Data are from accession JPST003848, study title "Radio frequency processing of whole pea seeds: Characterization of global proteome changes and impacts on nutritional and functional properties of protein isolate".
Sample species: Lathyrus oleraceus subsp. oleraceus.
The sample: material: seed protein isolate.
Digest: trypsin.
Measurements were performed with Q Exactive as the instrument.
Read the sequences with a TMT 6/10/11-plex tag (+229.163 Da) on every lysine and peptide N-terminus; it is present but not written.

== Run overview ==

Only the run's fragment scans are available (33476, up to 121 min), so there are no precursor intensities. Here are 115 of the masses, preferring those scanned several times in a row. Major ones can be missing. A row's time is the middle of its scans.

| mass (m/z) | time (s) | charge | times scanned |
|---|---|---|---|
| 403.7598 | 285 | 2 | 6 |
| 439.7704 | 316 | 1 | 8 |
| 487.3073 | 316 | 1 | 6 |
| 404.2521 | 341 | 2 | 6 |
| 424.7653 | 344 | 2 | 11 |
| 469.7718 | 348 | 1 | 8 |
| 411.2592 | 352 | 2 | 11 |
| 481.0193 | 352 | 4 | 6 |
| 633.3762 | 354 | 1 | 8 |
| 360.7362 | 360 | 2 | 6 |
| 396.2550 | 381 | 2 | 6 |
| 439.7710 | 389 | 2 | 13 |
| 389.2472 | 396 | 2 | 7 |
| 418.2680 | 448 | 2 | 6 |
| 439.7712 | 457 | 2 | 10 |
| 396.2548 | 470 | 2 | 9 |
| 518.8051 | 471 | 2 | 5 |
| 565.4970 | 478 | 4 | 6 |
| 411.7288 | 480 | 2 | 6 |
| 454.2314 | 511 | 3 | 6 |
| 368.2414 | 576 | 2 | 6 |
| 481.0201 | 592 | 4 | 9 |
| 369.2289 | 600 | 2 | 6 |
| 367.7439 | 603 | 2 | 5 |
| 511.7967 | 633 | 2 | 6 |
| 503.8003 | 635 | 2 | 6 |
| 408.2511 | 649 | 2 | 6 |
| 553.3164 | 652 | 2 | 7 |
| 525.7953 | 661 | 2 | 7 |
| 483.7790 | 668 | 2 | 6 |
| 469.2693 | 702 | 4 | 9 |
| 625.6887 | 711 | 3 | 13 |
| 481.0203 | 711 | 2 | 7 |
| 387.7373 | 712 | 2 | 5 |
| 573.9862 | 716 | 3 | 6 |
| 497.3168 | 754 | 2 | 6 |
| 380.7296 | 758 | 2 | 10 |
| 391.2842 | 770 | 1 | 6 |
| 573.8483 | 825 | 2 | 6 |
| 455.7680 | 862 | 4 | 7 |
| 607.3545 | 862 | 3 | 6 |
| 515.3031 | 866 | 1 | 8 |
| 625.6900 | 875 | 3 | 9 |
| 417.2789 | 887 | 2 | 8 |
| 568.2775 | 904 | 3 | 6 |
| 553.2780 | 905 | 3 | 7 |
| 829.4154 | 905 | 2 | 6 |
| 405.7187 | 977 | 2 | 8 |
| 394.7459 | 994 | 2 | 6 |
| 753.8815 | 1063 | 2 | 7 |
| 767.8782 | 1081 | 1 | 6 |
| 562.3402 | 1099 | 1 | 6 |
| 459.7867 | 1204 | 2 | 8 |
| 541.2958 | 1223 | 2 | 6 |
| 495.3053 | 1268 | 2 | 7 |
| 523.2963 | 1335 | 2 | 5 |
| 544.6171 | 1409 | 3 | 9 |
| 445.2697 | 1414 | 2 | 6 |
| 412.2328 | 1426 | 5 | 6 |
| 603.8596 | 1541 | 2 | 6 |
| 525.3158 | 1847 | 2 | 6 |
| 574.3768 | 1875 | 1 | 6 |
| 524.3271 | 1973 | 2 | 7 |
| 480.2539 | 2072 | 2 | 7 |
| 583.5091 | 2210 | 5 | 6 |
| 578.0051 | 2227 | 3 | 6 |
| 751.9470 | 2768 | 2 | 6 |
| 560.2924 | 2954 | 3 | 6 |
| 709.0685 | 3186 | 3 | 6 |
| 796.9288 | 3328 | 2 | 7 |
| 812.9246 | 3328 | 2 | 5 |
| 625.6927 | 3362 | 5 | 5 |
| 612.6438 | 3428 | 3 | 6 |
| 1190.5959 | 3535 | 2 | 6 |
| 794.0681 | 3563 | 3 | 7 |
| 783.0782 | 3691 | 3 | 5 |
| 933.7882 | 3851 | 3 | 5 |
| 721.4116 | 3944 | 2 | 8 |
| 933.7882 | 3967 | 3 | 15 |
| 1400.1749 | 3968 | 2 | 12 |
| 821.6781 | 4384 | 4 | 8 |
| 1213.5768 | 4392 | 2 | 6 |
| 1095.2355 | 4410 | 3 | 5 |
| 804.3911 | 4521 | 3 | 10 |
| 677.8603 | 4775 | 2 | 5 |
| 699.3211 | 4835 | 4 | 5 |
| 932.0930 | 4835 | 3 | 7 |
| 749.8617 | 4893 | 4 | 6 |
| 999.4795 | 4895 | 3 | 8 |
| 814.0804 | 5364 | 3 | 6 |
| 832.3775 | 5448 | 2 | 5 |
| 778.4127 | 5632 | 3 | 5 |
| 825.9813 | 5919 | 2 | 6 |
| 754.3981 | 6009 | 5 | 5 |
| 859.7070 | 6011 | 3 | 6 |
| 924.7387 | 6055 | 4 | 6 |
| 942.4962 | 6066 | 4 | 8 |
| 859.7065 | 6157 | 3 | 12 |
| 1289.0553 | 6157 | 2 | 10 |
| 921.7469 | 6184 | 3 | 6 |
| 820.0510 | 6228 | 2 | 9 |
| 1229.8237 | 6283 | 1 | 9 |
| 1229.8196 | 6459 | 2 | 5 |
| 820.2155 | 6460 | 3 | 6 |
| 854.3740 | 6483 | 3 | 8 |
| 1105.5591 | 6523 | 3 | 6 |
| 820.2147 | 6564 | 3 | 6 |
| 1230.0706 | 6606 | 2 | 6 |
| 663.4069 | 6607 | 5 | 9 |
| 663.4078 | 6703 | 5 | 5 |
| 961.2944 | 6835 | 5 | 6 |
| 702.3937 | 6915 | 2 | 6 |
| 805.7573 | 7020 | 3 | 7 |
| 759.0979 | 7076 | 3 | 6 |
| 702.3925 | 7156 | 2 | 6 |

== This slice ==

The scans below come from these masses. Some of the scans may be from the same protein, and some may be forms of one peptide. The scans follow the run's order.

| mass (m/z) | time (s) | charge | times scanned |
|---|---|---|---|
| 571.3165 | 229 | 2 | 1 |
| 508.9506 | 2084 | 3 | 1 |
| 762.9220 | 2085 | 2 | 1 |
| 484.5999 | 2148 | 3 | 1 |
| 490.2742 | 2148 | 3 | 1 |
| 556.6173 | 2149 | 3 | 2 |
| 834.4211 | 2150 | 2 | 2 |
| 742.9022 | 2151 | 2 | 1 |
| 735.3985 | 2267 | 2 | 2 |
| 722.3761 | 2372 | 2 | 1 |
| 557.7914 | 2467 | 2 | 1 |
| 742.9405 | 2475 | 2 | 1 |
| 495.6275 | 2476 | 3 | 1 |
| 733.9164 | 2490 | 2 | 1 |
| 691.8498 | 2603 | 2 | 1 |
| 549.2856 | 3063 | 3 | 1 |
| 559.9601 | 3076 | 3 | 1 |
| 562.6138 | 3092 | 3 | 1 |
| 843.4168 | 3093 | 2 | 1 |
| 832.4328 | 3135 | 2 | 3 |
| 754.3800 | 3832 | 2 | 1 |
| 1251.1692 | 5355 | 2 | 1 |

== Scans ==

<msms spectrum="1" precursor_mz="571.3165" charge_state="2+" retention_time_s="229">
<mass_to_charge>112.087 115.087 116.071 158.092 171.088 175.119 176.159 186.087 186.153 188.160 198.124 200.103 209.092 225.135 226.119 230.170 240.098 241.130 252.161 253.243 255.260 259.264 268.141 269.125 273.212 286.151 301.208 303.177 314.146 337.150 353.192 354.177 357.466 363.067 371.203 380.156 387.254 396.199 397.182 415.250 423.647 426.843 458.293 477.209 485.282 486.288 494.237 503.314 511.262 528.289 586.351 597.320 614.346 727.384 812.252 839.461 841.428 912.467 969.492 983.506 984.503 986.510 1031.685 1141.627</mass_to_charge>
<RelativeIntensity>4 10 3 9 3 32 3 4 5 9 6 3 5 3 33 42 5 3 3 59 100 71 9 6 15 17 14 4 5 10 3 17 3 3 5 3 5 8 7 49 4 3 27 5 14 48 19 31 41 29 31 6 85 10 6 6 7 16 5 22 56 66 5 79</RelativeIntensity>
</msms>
Proposed sequence: ANAQPQQR
How sure: almost certain, 99%
Source protein: Cupin type-1 domain-containing protein (KIW84_050650, A0A9D5AEW2)
Ion assignments:
- 614.346: b4
- 1141.627: precursor
- 415.250: b2
- 486.288: b3
- 230.170: intact tag
- 511.262: y4-NH3
- 175.119: y1
- 586.351: a4
- 528.289: y4
- 458.293: a3
- 354.177: QPQ internal
- 286.151: y2-NH3
- 273.212: a1
- 301.208: b1
- 727.384: y6
- 158.092: y1-NH3
- 841.428: y7
- 597.320: b4-NH3
- 839.461: b6
- 387.254: a2
- 314.146: NAQ internal
- 303.177: y2
- 112.087: imm(R-NH3)

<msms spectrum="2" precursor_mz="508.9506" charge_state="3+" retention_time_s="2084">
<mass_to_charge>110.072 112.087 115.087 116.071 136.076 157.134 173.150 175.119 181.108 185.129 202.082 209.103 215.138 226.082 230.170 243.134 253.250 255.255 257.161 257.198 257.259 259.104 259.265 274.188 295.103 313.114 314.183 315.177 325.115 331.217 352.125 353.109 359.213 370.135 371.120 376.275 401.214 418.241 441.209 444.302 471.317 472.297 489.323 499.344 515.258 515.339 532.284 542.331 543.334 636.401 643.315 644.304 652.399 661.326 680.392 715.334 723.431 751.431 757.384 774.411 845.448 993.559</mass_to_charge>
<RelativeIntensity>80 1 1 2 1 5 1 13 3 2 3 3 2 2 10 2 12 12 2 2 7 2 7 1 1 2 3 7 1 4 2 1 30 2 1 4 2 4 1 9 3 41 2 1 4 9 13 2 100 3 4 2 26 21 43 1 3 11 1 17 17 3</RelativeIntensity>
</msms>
Proposed sequence: EIAHAIENSGVR
How sure: almost certain, 99%
Source protein: Glycosyltransferase (KIW84_020490, A0A9D4Y6H8)
Ion assignments:
- 543.334: b3
- 110.072: imm(H)
- 680.392: b4
- 472.297: b2
- 359.213: b1
- 652.399: a4
- 661.326: y6
- 845.448: y8
- 774.411: y7
- 175.119: y1
- 532.284: y5
- 751.431: b5
- 230.170: intact tag
- 444.302: a2
- 515.339: a3
- 157.134: IA-CO internal
- 331.217: a1
- 643.315: y6-H2O
- 418.241: y4
- 515.258: y5-NH3
- 202.082: NS internal
- 209.103: AH internal
- 723.431: a5
- 181.108: AH-CO internal
- 314.183: y3-NH3
- 993.559: b7
- 401.214: y4-NH3
- 259.104: NSG internal
- 257.161: y2-NH3
- 185.129: IA internal
- 243.134: IE internal
- 215.138: IE-CO internal
- 644.304: y6-NH3
- 112.087: imm(R-NH3)
- 757.384: y7-NH3
- 274.188: y2

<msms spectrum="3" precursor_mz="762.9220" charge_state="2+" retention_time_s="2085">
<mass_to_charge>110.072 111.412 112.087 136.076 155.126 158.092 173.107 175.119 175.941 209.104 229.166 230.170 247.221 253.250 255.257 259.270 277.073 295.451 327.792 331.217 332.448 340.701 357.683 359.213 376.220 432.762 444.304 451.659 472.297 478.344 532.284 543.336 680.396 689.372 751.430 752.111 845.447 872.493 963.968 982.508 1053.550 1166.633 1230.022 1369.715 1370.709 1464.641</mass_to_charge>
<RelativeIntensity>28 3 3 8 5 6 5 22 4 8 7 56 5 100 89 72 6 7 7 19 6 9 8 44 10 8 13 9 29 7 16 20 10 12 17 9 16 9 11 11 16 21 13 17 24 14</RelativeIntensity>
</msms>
The same neutral mass as scan 2, in a different charge state and at about the same time. Shared peaks include that scan's b1, b2, b3, b4, b5, y1, y5 and y8.
Proposed sequence: EIAHAIENSGVR
How sure: almost certain, 99%
Source protein: Glycosyltransferase (KIW84_020490, A0A9D4Y6H8)
Ion assignments:
- 230.170: intact tag
- 359.213: b1
- 472.297: b2
- 110.072: imm(H)
- 175.119: y1
- 1166.633: y11
- 543.336: b3
- 331.217: a1
- 751.430: b5
- 532.284: y5
- 845.447: y8
- 1053.550: y10
- 444.304: a2
- 982.508: y9
- 680.396: b4
- 432.762: b6²⁺
- 158.092: y1-NH3
- 112.087: imm(R-NH3)

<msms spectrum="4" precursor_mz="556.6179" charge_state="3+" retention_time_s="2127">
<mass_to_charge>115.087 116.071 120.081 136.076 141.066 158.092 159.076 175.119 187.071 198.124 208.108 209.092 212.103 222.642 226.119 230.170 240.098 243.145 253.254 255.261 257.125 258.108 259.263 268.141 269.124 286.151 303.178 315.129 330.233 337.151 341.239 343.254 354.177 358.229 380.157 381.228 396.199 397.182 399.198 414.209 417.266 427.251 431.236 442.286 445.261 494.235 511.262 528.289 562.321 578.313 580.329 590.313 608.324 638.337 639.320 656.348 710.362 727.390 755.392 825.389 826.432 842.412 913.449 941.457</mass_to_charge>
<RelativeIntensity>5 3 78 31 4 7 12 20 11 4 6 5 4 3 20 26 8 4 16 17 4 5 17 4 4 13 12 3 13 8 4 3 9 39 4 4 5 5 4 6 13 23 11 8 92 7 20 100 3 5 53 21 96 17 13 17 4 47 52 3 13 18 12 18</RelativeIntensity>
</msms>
Compared with scan 1, the neutral mass is about 526.21 Da heavier. Recurring here: that scan's y1, y2, y4 and y6. Shifted by that mass: scan 1's b2 to 941.457 (b6 here).
Proposed sequence: QSYFAN[+0.9840]AQPQQR
How sure: almost certain, 99%
Source protein: Cupin type-1 domain-containing protein (KIW84_050650, A0A9D5AEW2)
Ion assignments:
- 528.289: y4
- 608.324: b3
- 445.261: b2
- 120.081: imm(F)
- 580.329: a3
- 755.392: b4
- 727.390: y6
- 358.229: b1
- 136.076: imm(Y)
- 230.170: intact tag
- 427.251: b2-H2O
- 590.313: b3-H2O
- 226.119: QP internal
- 511.262: y4-NH3
- 175.119: y1
- 842.412: y7
- 941.457: b6
- 656.348: y5
- 330.233: a1
- 639.320: y5-NH3
- 286.151: y2-NH3
- 826.432: b5
- 417.266: a2
- 303.178: y2
- 159.076: AN[+0.9840]-CO internal
- 913.449: y8
- 187.071: AN[+0.9840] internal
- 431.236: y3
- 354.177: y9³⁺
- 158.092: y1-NH3
- 414.209: y3-NH3
- 258.108: AN[+0.9840]A internal
- 257.125: QQ internal
- 198.124: QP-CO internal
- 710.362: y6-NH3
- 825.389: y7-NH3
- 315.129: N[+0.9840]AQ internal

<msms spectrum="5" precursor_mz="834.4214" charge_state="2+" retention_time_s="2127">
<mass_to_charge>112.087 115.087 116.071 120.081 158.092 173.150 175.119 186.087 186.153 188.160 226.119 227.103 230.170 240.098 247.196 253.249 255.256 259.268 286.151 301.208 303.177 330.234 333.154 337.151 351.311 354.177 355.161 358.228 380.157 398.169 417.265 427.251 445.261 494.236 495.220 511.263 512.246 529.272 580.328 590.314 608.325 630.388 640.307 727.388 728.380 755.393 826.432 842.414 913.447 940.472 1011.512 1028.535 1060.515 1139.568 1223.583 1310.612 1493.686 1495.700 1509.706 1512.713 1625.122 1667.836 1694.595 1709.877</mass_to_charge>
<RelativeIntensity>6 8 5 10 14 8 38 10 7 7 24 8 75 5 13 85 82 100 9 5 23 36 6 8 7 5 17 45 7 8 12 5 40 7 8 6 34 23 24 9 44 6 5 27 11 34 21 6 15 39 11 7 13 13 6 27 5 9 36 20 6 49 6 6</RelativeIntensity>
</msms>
The same neutral mass as scan 4, in a different charge state and at about the same time. A modification may sit on another residue here, which would move the fragments between the two sites. The peaks in common include that scan's b2, b3, b4, b5, y1, y2, y7 and y8.
Proposed sequence: QSYFANAQPQ[+0.9840]QR
How sure: highly likely, 95%
Source protein: Cupin type-1 domain-containing protein (KIW84_050650, A0A9D5AEW2)
Ion assignments:
- 230.170: intact tag
- 1667.836: precursor
- 358.228: b1
- 608.325: b3
- 445.261: b2
- 940.472: b6
- 175.119: y1
- 330.234: a1
- 512.246: y4-NH3
- 755.393: b4
- 1310.612: y11
- 226.119: QP internal
- 580.328: a3
- 529.272: y4
- 303.177: y2
- 826.432: b5
- 355.161: QPQ[+0.9840] internal
- 913.447: y8
- 158.092: y1-NH3
- 1060.515: y9
- 1139.568: b8
- 417.265: a2
- 1011.512: b7
- 186.087: AN internal
- 120.081: imm(F)
- 590.314: b3-H2O
- 286.151: y2-NH3
- 398.169: SYF internal
- 227.103: PQ[+0.9840] internal
- 112.087: imm(R-NH3)
- 511.263: y4-H2O
- 333.154: FAN internal
- 842.414: y7
- 1223.583: y10
- 640.307: y5-NH3
- 427.251: b2-H2O

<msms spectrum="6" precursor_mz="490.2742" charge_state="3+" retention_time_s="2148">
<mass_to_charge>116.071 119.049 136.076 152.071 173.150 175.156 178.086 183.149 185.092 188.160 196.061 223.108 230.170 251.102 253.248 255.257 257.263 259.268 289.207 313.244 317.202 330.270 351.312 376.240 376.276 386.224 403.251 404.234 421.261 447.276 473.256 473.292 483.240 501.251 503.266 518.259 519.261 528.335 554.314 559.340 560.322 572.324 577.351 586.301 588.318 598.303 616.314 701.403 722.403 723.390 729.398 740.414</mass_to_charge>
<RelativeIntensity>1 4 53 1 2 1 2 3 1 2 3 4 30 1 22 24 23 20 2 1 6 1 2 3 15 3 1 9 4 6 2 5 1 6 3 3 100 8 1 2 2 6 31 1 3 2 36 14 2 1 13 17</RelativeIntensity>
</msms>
Proposed sequence: SSDPIYSNK
How sure: almost certain, 99%
Source protein: Cupin type-1 domain-containing protein (KIW84_050650, A0A9D5AEW2)
Ion assignments:
- 519.261: b3
- 136.076: imm(Y)
- 616.314: b4
- 577.351: y3
- 230.170: intact tag
- 740.414: y4
- 376.276: y1
- 701.403: a5
- 729.398: b5
- 404.234: b2
- 501.251: b3-H2O
- 317.202: b1
- 473.292: y2-NH3
- 223.108: YS-CO internal
- 386.224: b2-H2O
- 376.240: a2
- 588.318: a4
- 598.303: b4-H2O
- 289.207: a1
- 722.403: y4-H2O
- 560.322: y3-NH3
- 559.340: y3-H2O
- 251.102: YS internal
- 723.390: y4-NH3

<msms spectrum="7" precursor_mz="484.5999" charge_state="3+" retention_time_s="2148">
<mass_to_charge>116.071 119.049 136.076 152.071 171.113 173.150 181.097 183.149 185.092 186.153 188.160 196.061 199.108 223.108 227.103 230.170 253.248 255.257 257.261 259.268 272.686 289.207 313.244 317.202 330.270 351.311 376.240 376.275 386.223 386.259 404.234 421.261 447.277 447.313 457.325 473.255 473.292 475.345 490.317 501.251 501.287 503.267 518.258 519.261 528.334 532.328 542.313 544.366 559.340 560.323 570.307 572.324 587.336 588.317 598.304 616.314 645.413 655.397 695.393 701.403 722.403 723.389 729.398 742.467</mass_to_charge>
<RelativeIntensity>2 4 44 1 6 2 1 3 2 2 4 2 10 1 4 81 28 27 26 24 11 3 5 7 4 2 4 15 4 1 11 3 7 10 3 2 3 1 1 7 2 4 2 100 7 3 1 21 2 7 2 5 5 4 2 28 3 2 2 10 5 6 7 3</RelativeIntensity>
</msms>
Compared with scan 6, the neutral mass is about 17.02 Da lighter. Shared peaks include that scan's b1, b2, b3, b4, b5 and y1. Shifted by that mass: that scan's y3 to 560.323, y4 to 723.389.
Proposed sequence: SSDPIYSN[-17.0265]K
How sure: more likely than not, 65%
Competing matches: another sequence or form - less likely, 35%
Source protein: Cupin type-1 domain-containing protein (KIW84_050650, A0A9D5AEW2), if the peptide is right
Ion assignments:
- 519.261: b3
- 230.170: intact tag
- 136.076: imm(Y)
- 616.314: b4
- 376.275: y1
- 404.234: b2
- 701.403: a5
- 317.202: b1
- 729.398: b5
- 560.323: y3
- 501.251: b3-H2O
- 723.389: y4
- 376.240: a2
- 588.317: a4
- 386.223: b2-H2O
- 289.207: a1
- 473.292: y2
- 598.304: b4-H2O
- 542.313: y3-H2O

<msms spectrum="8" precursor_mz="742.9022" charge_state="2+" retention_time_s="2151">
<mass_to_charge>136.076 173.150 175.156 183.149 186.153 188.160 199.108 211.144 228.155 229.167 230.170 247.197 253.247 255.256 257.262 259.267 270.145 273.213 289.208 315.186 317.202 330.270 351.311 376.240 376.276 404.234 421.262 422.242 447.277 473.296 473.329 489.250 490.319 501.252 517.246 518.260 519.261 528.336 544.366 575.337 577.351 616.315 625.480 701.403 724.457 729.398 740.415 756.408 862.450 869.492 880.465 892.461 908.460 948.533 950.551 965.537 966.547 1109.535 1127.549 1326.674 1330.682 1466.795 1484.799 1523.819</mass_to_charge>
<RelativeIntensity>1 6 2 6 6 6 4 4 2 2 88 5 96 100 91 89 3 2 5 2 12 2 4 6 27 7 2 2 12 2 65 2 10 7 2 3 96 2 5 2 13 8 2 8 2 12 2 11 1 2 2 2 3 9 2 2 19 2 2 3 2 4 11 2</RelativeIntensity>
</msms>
Proposed sequence: no peptide assigned

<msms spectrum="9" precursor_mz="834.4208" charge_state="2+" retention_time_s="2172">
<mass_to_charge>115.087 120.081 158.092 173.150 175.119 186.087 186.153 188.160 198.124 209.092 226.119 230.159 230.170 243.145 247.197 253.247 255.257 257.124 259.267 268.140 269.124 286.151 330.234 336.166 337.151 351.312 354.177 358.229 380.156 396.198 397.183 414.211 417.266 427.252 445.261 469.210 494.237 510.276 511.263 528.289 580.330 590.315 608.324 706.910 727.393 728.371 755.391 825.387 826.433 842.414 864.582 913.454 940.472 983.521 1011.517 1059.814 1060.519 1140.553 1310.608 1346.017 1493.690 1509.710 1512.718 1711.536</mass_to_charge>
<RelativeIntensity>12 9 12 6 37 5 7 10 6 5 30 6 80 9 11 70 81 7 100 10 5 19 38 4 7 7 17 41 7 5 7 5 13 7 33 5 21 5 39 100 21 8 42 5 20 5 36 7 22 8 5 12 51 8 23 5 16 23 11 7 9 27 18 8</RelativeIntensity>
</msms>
The same precursor as scan 5. A modification may sit on another residue here, which would move the fragments between the two sites. Recurring here: that scan's b5, b6, b7, y1, y7, y8, y9 and y11.
Proposed sequence: QSYFANAQ[+0.9840]PQQR
How sure: almost certain, 99%
Source protein: Cupin type-1 domain-containing protein (KIW84_050650, A0A9D5AEW2)
Ion assignments:
- 528.289: y4
- 230.170: intact tag
- 940.472: b6
- 608.324: b3
- 358.229: b1
- 511.263: y4-NH3
- 330.234: a1
- 175.119: y1
- 755.391: b4
- 445.261: b2
- 226.119: PQ internal
- 1011.517: b7
- 1140.553: b8
- 826.433: b5
- 580.330: a3
- 727.393: a4
- 286.151: y2-NH3
- 354.177: PQQ internal
- 1060.519: y9
- 417.266: a2
- 158.092: y1-NH3
- 913.454: y8
- 1310.608: y11
- 120.081: imm(F)
- 842.414: y7
- 983.521: a7
- 590.315: b3-H2O
- 825.387: y7-NH3
- 427.252: b2-H2O
- 257.124: QQ internal
- 198.124: PQ-CO internal
- 414.211: y3-NH3
- 186.087: AN internal
- 510.276: y4-H2O
- 728.371: y6
- 469.210: SYFA internal

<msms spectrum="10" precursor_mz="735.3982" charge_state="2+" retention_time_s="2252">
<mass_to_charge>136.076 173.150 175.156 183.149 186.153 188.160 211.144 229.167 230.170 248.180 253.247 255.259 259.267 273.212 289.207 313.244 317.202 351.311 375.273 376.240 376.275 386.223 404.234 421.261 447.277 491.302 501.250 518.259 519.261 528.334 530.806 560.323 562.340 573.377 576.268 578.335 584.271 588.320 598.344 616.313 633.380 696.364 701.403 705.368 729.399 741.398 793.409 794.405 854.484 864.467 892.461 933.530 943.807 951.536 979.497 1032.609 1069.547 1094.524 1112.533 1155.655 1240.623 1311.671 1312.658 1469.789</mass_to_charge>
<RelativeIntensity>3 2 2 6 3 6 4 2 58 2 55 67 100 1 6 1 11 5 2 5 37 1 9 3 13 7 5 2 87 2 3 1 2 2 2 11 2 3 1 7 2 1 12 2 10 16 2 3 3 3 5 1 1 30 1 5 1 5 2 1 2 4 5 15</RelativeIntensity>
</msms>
Relative to scan 6, the neutral mass is about 0.98 Da heavier. The peaks in common include scan 6's b1, b2, b3, b4, b5 and y1. Shifted by that mass: scan 6's y3 to 578.335, y4 to 741.398.
Proposed sequence: SSDPIYSN[+0.9840]K
How sure: almost certain, 99%
Source protein: Cupin type-1 domain-containing protein (KIW84_050650, A0A9D5AEW2)
Ion assignments:
- 519.261: b3
- 230.170: intact tag
- 376.275: y1
- 951.536: y6
- 741.398: y4
- 1469.789: precursor
- 701.403: a5
- 317.202: b1
- 578.335: y3
- 729.399: b5
- 404.234: b2
- 616.313: b4
- 491.302: y2
- 289.207: a1
- 1094.524: b8
- 376.240: a2
- 892.461: b6
- 501.250: b3-H2O
- 588.320: a4
- 136.076: imm(Y)
- 854.484: y5
- 864.467: a6
- 576.268: PIYSN[+0.9840] internal
- 979.497: b7
- 560.323: y3-H2O
- 386.223: b2-H2O
- 933.530: y6-H2O

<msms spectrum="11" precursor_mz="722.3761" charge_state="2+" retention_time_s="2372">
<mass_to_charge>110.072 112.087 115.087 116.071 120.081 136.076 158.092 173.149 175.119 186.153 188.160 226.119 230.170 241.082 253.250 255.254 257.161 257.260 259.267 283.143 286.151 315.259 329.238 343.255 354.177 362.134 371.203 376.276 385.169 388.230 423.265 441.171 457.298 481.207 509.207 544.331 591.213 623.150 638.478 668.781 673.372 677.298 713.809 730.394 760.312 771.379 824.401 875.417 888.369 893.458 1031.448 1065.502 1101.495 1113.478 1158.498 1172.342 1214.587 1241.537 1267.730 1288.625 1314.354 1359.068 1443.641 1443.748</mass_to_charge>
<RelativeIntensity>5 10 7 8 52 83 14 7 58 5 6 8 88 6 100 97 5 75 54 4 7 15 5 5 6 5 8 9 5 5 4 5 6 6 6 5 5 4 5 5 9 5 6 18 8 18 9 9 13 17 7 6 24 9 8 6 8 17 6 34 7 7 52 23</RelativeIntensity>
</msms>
Proposed sequence: LNSEGYYGGVR
How sure: almost certain, 99%
Source protein: Glucuronokinase 1 (KIW84_011353, A0A9D5BEQ0)
Ion assignments:
- 230.170: intact tag
- 136.076: imm(Y)
- 175.119: y1
- 1101.495: y10
- 1443.748: precursor
- 730.394: b5
- 771.379: y7
- 893.458: b6
- 315.259: a1
- 158.092: y1-NH3
- 112.087: imm(R-NH3)
- 673.372: b4
- 371.203: y4-NH3
- 457.298: b2
- 544.331: b3
- 388.230: y4
- 343.255: b1
- 257.161: y2-NH3

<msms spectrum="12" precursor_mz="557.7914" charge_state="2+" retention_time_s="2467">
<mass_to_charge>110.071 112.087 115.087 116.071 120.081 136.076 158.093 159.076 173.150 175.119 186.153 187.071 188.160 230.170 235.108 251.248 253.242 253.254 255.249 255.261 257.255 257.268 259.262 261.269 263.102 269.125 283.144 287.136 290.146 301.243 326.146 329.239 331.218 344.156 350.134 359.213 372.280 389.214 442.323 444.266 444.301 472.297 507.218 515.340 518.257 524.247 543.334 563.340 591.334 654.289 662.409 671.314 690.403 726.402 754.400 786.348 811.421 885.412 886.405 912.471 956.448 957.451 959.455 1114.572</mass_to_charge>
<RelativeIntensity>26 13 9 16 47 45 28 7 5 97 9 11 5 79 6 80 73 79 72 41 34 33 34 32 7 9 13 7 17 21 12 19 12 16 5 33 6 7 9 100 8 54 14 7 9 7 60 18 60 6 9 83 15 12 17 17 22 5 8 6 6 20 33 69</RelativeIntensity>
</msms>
Proposed sequence: VDFYGER
How sure: almost certain, 99%
Source protein: Glycosyltransferase (KIW84_020490, A0A9D4Y6H8)
Ion assignments:
- 444.266: b2
- 175.119: y1
- 671.314: y5
- 230.170: intact tag
- 1114.572: precursor
- 591.334: b3
- 120.081: imm(F)
- 136.076: imm(Y)
- 158.093: y1-NH3
- 811.421: b5
- 301.243: a1
- 329.239: b1
- 563.340: a3
- 786.348: y6
- 754.400: b4
- 344.156: y3-NH3
- 507.218: y4-NH3
- 112.087: imm(R-NH3)
- 726.402: a4
- 524.247: y4
- 287.136: y2-NH3
- 654.289: y5-NH3
- 350.134: YGE internal

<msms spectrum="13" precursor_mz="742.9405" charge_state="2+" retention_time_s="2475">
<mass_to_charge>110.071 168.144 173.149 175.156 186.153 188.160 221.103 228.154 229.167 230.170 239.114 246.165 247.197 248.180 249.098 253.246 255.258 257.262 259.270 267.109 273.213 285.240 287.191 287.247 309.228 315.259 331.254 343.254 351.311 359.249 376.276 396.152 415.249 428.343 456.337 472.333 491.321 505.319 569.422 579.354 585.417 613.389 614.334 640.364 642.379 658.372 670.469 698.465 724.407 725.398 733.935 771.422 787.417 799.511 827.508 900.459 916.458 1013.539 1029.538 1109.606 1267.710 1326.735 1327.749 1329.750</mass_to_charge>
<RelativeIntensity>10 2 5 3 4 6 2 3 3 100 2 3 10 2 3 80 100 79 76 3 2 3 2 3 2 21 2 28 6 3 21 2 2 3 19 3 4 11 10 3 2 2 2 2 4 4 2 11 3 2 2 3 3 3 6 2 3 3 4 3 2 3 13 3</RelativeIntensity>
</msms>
Proposed sequence: ILLEEH[+15.9949]EK
How sure: highly likely, 90%
Source protein: Cupin type-1 domain-containing protein (KIW84_050650, A0A9D5AEW2)
Ion assignments:
- 230.170: intact tag
- 343.254: b1
- 376.276: y1
- 315.259: a1
- 456.337: b2
- 698.465: b4
- 505.319: y2
- 110.071: imm(H)
- 569.422: b3
- 827.508: b5
- 1029.538: y6
- 658.372: y3
- 799.511: a5
- 359.249: y1-NH3
- 428.343: a2
- 787.417: y4
- 916.458: y5
- 1109.606: b7
- 670.469: a4
- 733.935: precursor-H2O²⁺
- 640.364: y3-H2O

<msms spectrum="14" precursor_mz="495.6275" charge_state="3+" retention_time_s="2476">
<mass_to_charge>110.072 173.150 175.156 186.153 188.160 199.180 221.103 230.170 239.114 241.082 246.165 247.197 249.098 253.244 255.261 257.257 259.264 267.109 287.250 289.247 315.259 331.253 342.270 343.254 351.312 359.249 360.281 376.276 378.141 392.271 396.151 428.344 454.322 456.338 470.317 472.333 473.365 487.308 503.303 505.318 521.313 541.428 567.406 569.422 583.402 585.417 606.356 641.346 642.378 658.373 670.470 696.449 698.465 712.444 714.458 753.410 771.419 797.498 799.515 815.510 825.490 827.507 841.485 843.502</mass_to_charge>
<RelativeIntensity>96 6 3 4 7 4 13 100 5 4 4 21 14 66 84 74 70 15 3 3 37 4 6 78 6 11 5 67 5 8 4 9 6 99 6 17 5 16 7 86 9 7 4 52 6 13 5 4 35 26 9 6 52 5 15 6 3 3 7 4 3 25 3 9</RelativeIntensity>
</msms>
The same neutral mass and time as scan 13, whose b2, b3, b4, b5, y2 and y3 are here too. So this is probably the same peptide, though this scan can't settle it alone.
Proposed sequence: no confident match

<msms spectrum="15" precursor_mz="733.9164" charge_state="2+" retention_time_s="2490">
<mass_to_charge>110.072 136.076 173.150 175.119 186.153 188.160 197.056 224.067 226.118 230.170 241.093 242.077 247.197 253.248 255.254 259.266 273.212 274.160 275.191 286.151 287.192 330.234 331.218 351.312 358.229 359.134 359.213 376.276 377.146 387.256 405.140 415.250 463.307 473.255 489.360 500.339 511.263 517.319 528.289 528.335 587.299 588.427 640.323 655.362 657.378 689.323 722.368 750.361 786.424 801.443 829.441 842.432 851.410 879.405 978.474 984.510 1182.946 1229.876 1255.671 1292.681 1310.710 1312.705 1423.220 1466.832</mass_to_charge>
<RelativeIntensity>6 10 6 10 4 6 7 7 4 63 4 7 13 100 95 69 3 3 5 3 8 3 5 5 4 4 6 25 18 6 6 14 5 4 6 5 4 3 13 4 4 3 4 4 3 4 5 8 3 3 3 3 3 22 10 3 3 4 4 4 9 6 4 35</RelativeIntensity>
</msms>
Proposed sequence: ENGGYEVIK
How sure: highly likely, 90%
Source protein: Glutamine synthetase root isozyme A (GS3A, P07694) (or a close relative)
Ion assignments:
- 230.170: intact tag
- 1466.832: precursor
- 376.276: y1
- 879.405: b6
- 136.076: imm(Y)
- 978.474: b7
- 750.361: b5
- 359.213: b1
- 489.360: y2
- 722.368: a5
- 331.218: a1
- 587.299: b4
- 473.255: b2
- 851.410: a6
- 588.427: y3

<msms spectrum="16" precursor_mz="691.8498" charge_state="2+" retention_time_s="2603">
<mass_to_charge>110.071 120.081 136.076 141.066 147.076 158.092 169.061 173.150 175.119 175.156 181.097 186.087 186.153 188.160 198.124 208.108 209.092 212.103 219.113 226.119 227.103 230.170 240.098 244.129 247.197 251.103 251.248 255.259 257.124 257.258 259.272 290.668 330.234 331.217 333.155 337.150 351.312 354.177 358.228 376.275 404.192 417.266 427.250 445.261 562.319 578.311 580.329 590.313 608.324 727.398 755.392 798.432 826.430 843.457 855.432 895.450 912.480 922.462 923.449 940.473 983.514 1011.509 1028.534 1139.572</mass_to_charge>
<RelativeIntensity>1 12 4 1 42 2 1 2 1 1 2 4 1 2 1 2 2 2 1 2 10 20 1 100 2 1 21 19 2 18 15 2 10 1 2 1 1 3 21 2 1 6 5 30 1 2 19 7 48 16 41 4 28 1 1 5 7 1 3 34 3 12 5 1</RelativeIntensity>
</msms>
Compared with scan 9, the neutral mass is about 285.14 Da lighter. Recurring here: that scan's b1, b2, b3, b4, b5, b6 and b7.
Proposed sequence: QSYFANAQPQ
How sure: almost certain, 99%
Source protein: Cupin type-1 domain-containing protein (KIW84_050650, A0A9D5AEW2)
Ion assignments:
- 244.129: y2
- 608.324: b3
- 147.076: y1
- 755.392: b4
- 940.473: b6
- 445.261: b2
- 826.430: b5
- 358.228: b1
- 230.170: intact tag
- 580.329: a3
- 727.398: a4
- 1011.509: b7
- 120.081: imm(F)
- 227.103: y2-NH3
- 330.234: a1
- 590.313: b3-H2O
- 912.480: a6
- 417.266: a2
- 427.250: b2-H2O
- 798.432: a5
- 136.076: imm(Y)
- 186.087: AN internal
- 923.449: b6-NH3
- 983.514: a7
- 354.177: y3-H2O
- 158.092: AN-CO internal
- 333.155: FAN internal
- 226.119: y2-H2O
- 257.124: ANA internal
- 219.113: FA internal
- 251.103: SY internal
- 922.462: b6-H2O
- 1139.572: b8
- 404.192: FANA internal

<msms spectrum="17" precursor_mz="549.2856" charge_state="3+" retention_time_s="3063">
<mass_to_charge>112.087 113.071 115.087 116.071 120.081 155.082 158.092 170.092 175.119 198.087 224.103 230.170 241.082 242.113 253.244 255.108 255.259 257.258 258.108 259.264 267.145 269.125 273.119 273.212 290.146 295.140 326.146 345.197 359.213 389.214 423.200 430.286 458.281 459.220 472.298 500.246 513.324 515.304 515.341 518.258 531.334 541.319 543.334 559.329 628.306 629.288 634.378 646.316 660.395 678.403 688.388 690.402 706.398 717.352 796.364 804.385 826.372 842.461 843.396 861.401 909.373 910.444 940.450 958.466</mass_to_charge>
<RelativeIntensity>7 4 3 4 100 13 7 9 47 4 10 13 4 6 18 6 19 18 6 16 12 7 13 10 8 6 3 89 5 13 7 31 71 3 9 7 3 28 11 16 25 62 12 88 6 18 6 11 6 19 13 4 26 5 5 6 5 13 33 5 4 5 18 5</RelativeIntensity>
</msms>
Proposed sequence: unknown

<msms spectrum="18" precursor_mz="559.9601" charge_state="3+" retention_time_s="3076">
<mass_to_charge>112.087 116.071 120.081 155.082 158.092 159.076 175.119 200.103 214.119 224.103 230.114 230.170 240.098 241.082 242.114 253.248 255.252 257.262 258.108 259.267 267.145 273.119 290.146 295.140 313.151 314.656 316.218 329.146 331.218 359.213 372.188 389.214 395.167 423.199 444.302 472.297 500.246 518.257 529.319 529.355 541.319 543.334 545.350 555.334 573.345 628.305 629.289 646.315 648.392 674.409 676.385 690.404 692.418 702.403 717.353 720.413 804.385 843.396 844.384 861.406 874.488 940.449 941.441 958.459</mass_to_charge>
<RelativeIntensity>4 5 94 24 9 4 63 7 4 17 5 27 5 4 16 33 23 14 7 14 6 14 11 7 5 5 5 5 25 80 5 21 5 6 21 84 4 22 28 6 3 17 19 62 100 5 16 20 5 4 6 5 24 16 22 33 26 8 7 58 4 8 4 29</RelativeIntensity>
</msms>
Proposed sequence: unassigned

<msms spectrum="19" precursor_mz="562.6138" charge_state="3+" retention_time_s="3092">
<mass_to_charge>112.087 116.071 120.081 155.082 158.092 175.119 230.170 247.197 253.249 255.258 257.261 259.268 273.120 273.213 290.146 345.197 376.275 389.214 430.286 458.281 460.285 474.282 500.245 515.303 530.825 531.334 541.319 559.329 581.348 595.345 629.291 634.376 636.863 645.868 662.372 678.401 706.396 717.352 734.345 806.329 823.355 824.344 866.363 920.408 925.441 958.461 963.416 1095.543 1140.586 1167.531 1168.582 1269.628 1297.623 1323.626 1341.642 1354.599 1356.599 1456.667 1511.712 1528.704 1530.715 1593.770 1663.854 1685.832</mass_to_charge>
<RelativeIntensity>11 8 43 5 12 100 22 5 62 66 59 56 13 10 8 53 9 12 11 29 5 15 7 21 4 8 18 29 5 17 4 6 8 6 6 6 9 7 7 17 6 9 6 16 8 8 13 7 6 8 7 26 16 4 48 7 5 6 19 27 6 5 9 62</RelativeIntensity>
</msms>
Proposed sequence: no reliable match

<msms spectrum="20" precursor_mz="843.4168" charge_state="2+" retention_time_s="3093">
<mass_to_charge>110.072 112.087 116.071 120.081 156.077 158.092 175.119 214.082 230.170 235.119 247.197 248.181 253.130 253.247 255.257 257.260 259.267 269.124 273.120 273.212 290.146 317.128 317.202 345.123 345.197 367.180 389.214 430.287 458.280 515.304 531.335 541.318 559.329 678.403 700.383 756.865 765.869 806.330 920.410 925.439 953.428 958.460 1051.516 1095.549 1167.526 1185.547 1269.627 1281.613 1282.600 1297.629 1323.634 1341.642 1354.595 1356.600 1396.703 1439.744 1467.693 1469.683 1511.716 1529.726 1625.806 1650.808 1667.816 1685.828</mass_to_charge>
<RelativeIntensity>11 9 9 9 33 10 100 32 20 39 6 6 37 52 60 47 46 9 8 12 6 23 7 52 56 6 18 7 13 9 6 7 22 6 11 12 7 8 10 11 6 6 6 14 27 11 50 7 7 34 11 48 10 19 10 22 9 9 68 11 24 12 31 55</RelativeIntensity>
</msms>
Proposed sequence: DLTFPGSAQEVDR plus a sodium ion in place of a proton (+21.982 Da), site not determined
How sure: highly likely, 90%
Source protein: Cupin type-1 domain-containing protein (KIW84_050650, A0A9D5AEW2)
Ion assignments:
- 175.119: y1
- 1511.716: b12
- 345.197: b1
- 1685.828: precursor
- 1269.627: a10
- 1341.642: y12
- 1297.629: b10
- 559.329: b3
- 230.170: intact tag
- 389.214: y3
- 458.280: b2
- 1323.634: y12-H2O
- 158.092: y1-NH3
- 1396.703: b11
- 120.081: imm(F)
- 112.087: imm(R-NH3)
- 273.120: y2-NH3
- 541.318: b3-H2O
- 317.202: a1
- 430.287: a2
- 531.335: a3
- 290.146: y2

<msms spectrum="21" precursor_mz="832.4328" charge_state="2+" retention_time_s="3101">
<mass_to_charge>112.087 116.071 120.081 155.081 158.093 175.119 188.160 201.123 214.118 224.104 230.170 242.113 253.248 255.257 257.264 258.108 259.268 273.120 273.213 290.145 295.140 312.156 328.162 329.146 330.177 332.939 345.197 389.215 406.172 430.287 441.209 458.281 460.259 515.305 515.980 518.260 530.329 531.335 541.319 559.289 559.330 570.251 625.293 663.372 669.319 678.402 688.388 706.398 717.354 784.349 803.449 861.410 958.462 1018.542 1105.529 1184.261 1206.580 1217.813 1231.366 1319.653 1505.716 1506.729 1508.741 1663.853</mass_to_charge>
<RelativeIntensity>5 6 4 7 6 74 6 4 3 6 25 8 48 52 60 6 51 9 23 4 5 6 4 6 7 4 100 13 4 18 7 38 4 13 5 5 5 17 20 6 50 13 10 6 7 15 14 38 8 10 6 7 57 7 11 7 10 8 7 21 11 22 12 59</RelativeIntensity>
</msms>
Compared with scan 20, the neutral mass is about 21.97 Da lighter. Recurring here: scan 20's b1, b2, b3, y1, y2 and y3. Shifted by that mass: that scan's y12 to 1319.653.
Proposed sequence: DLTFPGSAQEVDR
How sure: almost certain, 99%
Source protein: Cupin type-1 domain-containing protein (KIW84_050650, A0A9D5AEW2)
Ion assignments:
- 345.197: b1
- 175.119: y1
- 1663.853: precursor
- 958.462: y9
- 559.330: b3
- 706.398: b4
- 458.281: b2
- 230.170: intact tag
- 1319.653: y12
- 541.319: b3-H2O
- 430.287: a2
- 531.335: a3
- 678.402: a4
- 688.388: b4-H2O
- 570.251: PGSAQE internal
- 389.215: y3
- 1105.529: y10
- 1206.580: y11
- 273.120: y2-NH3
- 242.113: PGS internal
- 717.354: y6
- 1018.542: b8
- 441.209: PGSAQ internal
- 155.081: PG internal
- 861.410: y8
- 158.093: y1-NH3
- 803.449: b5
- 258.108: QE internal
- 224.104: PGS-H2O internal
- 329.146: AQE internal
- 112.087: imm(R-NH3)
- 518.260: y4
- 120.081: imm(F)
- 290.145: y2

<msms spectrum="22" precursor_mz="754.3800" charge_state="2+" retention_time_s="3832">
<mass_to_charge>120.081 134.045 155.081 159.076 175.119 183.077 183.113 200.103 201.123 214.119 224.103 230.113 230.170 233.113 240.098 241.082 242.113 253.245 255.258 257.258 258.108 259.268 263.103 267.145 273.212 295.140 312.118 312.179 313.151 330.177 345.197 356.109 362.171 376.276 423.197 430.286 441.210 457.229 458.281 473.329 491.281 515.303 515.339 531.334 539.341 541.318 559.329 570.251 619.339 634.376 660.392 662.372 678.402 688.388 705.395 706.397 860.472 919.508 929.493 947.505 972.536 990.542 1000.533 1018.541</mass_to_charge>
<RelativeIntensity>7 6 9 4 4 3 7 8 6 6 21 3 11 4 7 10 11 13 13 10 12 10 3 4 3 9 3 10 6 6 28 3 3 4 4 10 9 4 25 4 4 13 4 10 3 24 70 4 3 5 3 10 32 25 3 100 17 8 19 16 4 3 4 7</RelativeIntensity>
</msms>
Against scan 21, the neutral mass is about 156.11 Da lighter. The peaks in common include that scan's b1, b2, b3, b4 and b8. Shifted by that mass: scan 21's y2 to 134.045 (y1 here), y3 to 233.113 (y2 here).
Proposed sequence: DLTFPGSAQEVD
How sure: almost certain, 99%
Source protein: Cupin type-1 domain-containing protein (KIW84_050650, A0A9D5AEW2)
Ion assignments:
- 706.397: b4
- 559.329: b3
- 678.402: a4
- 345.197: b1
- 458.281: b2
- 688.388: b4-H2O
- 541.318: b3-H2O
- 224.103: PGS-H2O internal
- 929.493: b7-H2O
- 860.472: b6
- 947.505: b7
- 258.108: QE internal
- 242.113: PGS internal
- 230.170: intact tag
- 531.334: a3
- 430.286: a2
- 441.210: PGSAQ internal
- 155.081: PG internal
- 200.103: AQ internal
- 919.508: a7
- 1018.541: b8
- 120.081: imm(F)
- 240.098: QE-H2O internal
- 134.045: y1
- 313.151: PGSA internal
- 159.076: SA internal
- 233.113: y2
- 1000.533: b8-H2O
- 570.251: PGSAQE internal
- 230.113: QE-CO internal
- 990.542: a8

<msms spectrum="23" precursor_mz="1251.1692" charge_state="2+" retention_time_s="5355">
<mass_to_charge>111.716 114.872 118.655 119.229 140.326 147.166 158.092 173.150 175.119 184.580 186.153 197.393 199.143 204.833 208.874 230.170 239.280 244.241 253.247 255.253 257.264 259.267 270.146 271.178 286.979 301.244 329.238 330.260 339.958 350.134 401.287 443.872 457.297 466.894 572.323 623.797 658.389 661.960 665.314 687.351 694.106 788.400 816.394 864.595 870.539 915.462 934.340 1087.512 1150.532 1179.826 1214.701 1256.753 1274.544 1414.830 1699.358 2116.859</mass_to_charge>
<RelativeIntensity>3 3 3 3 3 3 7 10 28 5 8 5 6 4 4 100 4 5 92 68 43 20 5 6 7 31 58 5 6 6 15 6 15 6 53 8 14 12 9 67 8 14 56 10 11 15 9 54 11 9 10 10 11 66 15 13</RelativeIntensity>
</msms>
Proposed sequence: VQDDEVGDGTTSVVVLAGELLR
How sure: almost certain, 99%
Source protein: CCT-beta (KIW84_034237, A0A9D4XY30)
Ion assignments:
- 230.170: intact tag
- 687.351: b4
- 1414.830: y14
- 329.238: b1
- 816.394: b5
- 1087.512: b8
- 572.323: b3
- 301.244: a1
- 175.119: y1
- 401.287: y3
- 915.462: b6
- 457.297: b2
- 658.389: y6
- 788.400: a5
- 870.539: y8
- 1256.753: y12
- 158.092: y1-NH3
- 271.178: y2-NH3
- 199.143: VV internal

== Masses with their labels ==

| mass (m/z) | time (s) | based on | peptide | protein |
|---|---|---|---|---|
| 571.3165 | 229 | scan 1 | ANAQPQQR | Cupin type-1 domain-containing protein (A0A9D5AEW2) |
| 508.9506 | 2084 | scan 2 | EIAHAIENSGVR | Glycosyltransferase (A0A9D4Y6H8) |
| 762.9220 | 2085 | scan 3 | EIAHAIENSGVR | Glycosyltransferase (A0A9D4Y6H8) |
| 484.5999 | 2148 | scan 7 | SSDPIYSN[-17.0265]K (uncertain) | Cupin type-1 domain-containing protein (A0A9D5AEW2), if the peptide is right |
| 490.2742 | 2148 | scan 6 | SSDPIYSNK | Cupin type-1 domain-containing protein (A0A9D5AEW2) |
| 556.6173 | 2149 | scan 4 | QSYFAN[+0.9840]AQPQQR | Cupin type-1 domain-containing protein (A0A9D5AEW2) |
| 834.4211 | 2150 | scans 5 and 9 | QSYFANAQ[+0.9840]PQQR | Cupin type-1 domain-containing protein (A0A9D5AEW2) |
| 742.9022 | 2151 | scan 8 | not assigned | - |
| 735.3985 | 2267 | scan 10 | SSDPIYSN[+0.9840]K | Cupin type-1 domain-containing protein (A0A9D5AEW2) |
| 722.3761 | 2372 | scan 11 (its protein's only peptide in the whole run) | LNSEGYYGGVR | Glucuronokinase 1 (A0A9D5BEQ0) (rests on one peptide) |
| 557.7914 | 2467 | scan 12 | VDFYGER | Glycosyltransferase (A0A9D4Y6H8) |
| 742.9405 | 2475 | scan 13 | ILLEEH[+15.9949]EK | Cupin type-1 domain-containing protein (A0A9D5AEW2) |
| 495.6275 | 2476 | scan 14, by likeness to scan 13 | ILLEEH[+15.9949]EK | Cupin type-1 domain-containing protein (A0A9D5AEW2) |
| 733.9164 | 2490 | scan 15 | ENGGYEVIK | GS3A (or a close relative) |
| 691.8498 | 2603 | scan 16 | QSYFANAQPQ | Cupin type-1 domain-containing protein (A0A9D5AEW2) |
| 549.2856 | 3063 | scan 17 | not assigned | - |
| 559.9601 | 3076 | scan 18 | not assigned | - |
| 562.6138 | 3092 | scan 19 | not assigned | - |
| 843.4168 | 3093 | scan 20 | DLTFPGSAQEVDR + a sodium ion in place of a proton (+21.982 Da) (site open) | Cupin type-1 domain-containing protein (A0A9D5AEW2) |
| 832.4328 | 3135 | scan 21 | DLTFPGSAQEVDR | Cupin type-1 domain-containing protein (A0A9D5AEW2) |
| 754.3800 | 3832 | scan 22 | DLTFPGSAQEVD | Cupin type-1 domain-containing protein (A0A9D5AEW2) |
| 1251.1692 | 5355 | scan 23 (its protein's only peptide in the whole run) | VQDDEVGDGTTSVVVLAGELLR | CCT-beta (A0A9D4XY30) (rests on one peptide) |

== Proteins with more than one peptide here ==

- Scans 1, 4, 5, 6, 9, 10, 13, 16, 20, 21 and 22: 7 peptides of Cupin type-1 domain-containing protein (KIW84_050650, A0A9D5AEW2). These scans cover residues 196-203, 258-266, 415-427 and 434-445 of its 463 residues. Scan 7 may belong here too.
- Scans 2, 3 and 12: 2 peptides of Glycosyltransferase (KIW84_020490, A0A9D4Y6H8). These scans cover residues 291-302 and 414-420 of its 482 residues.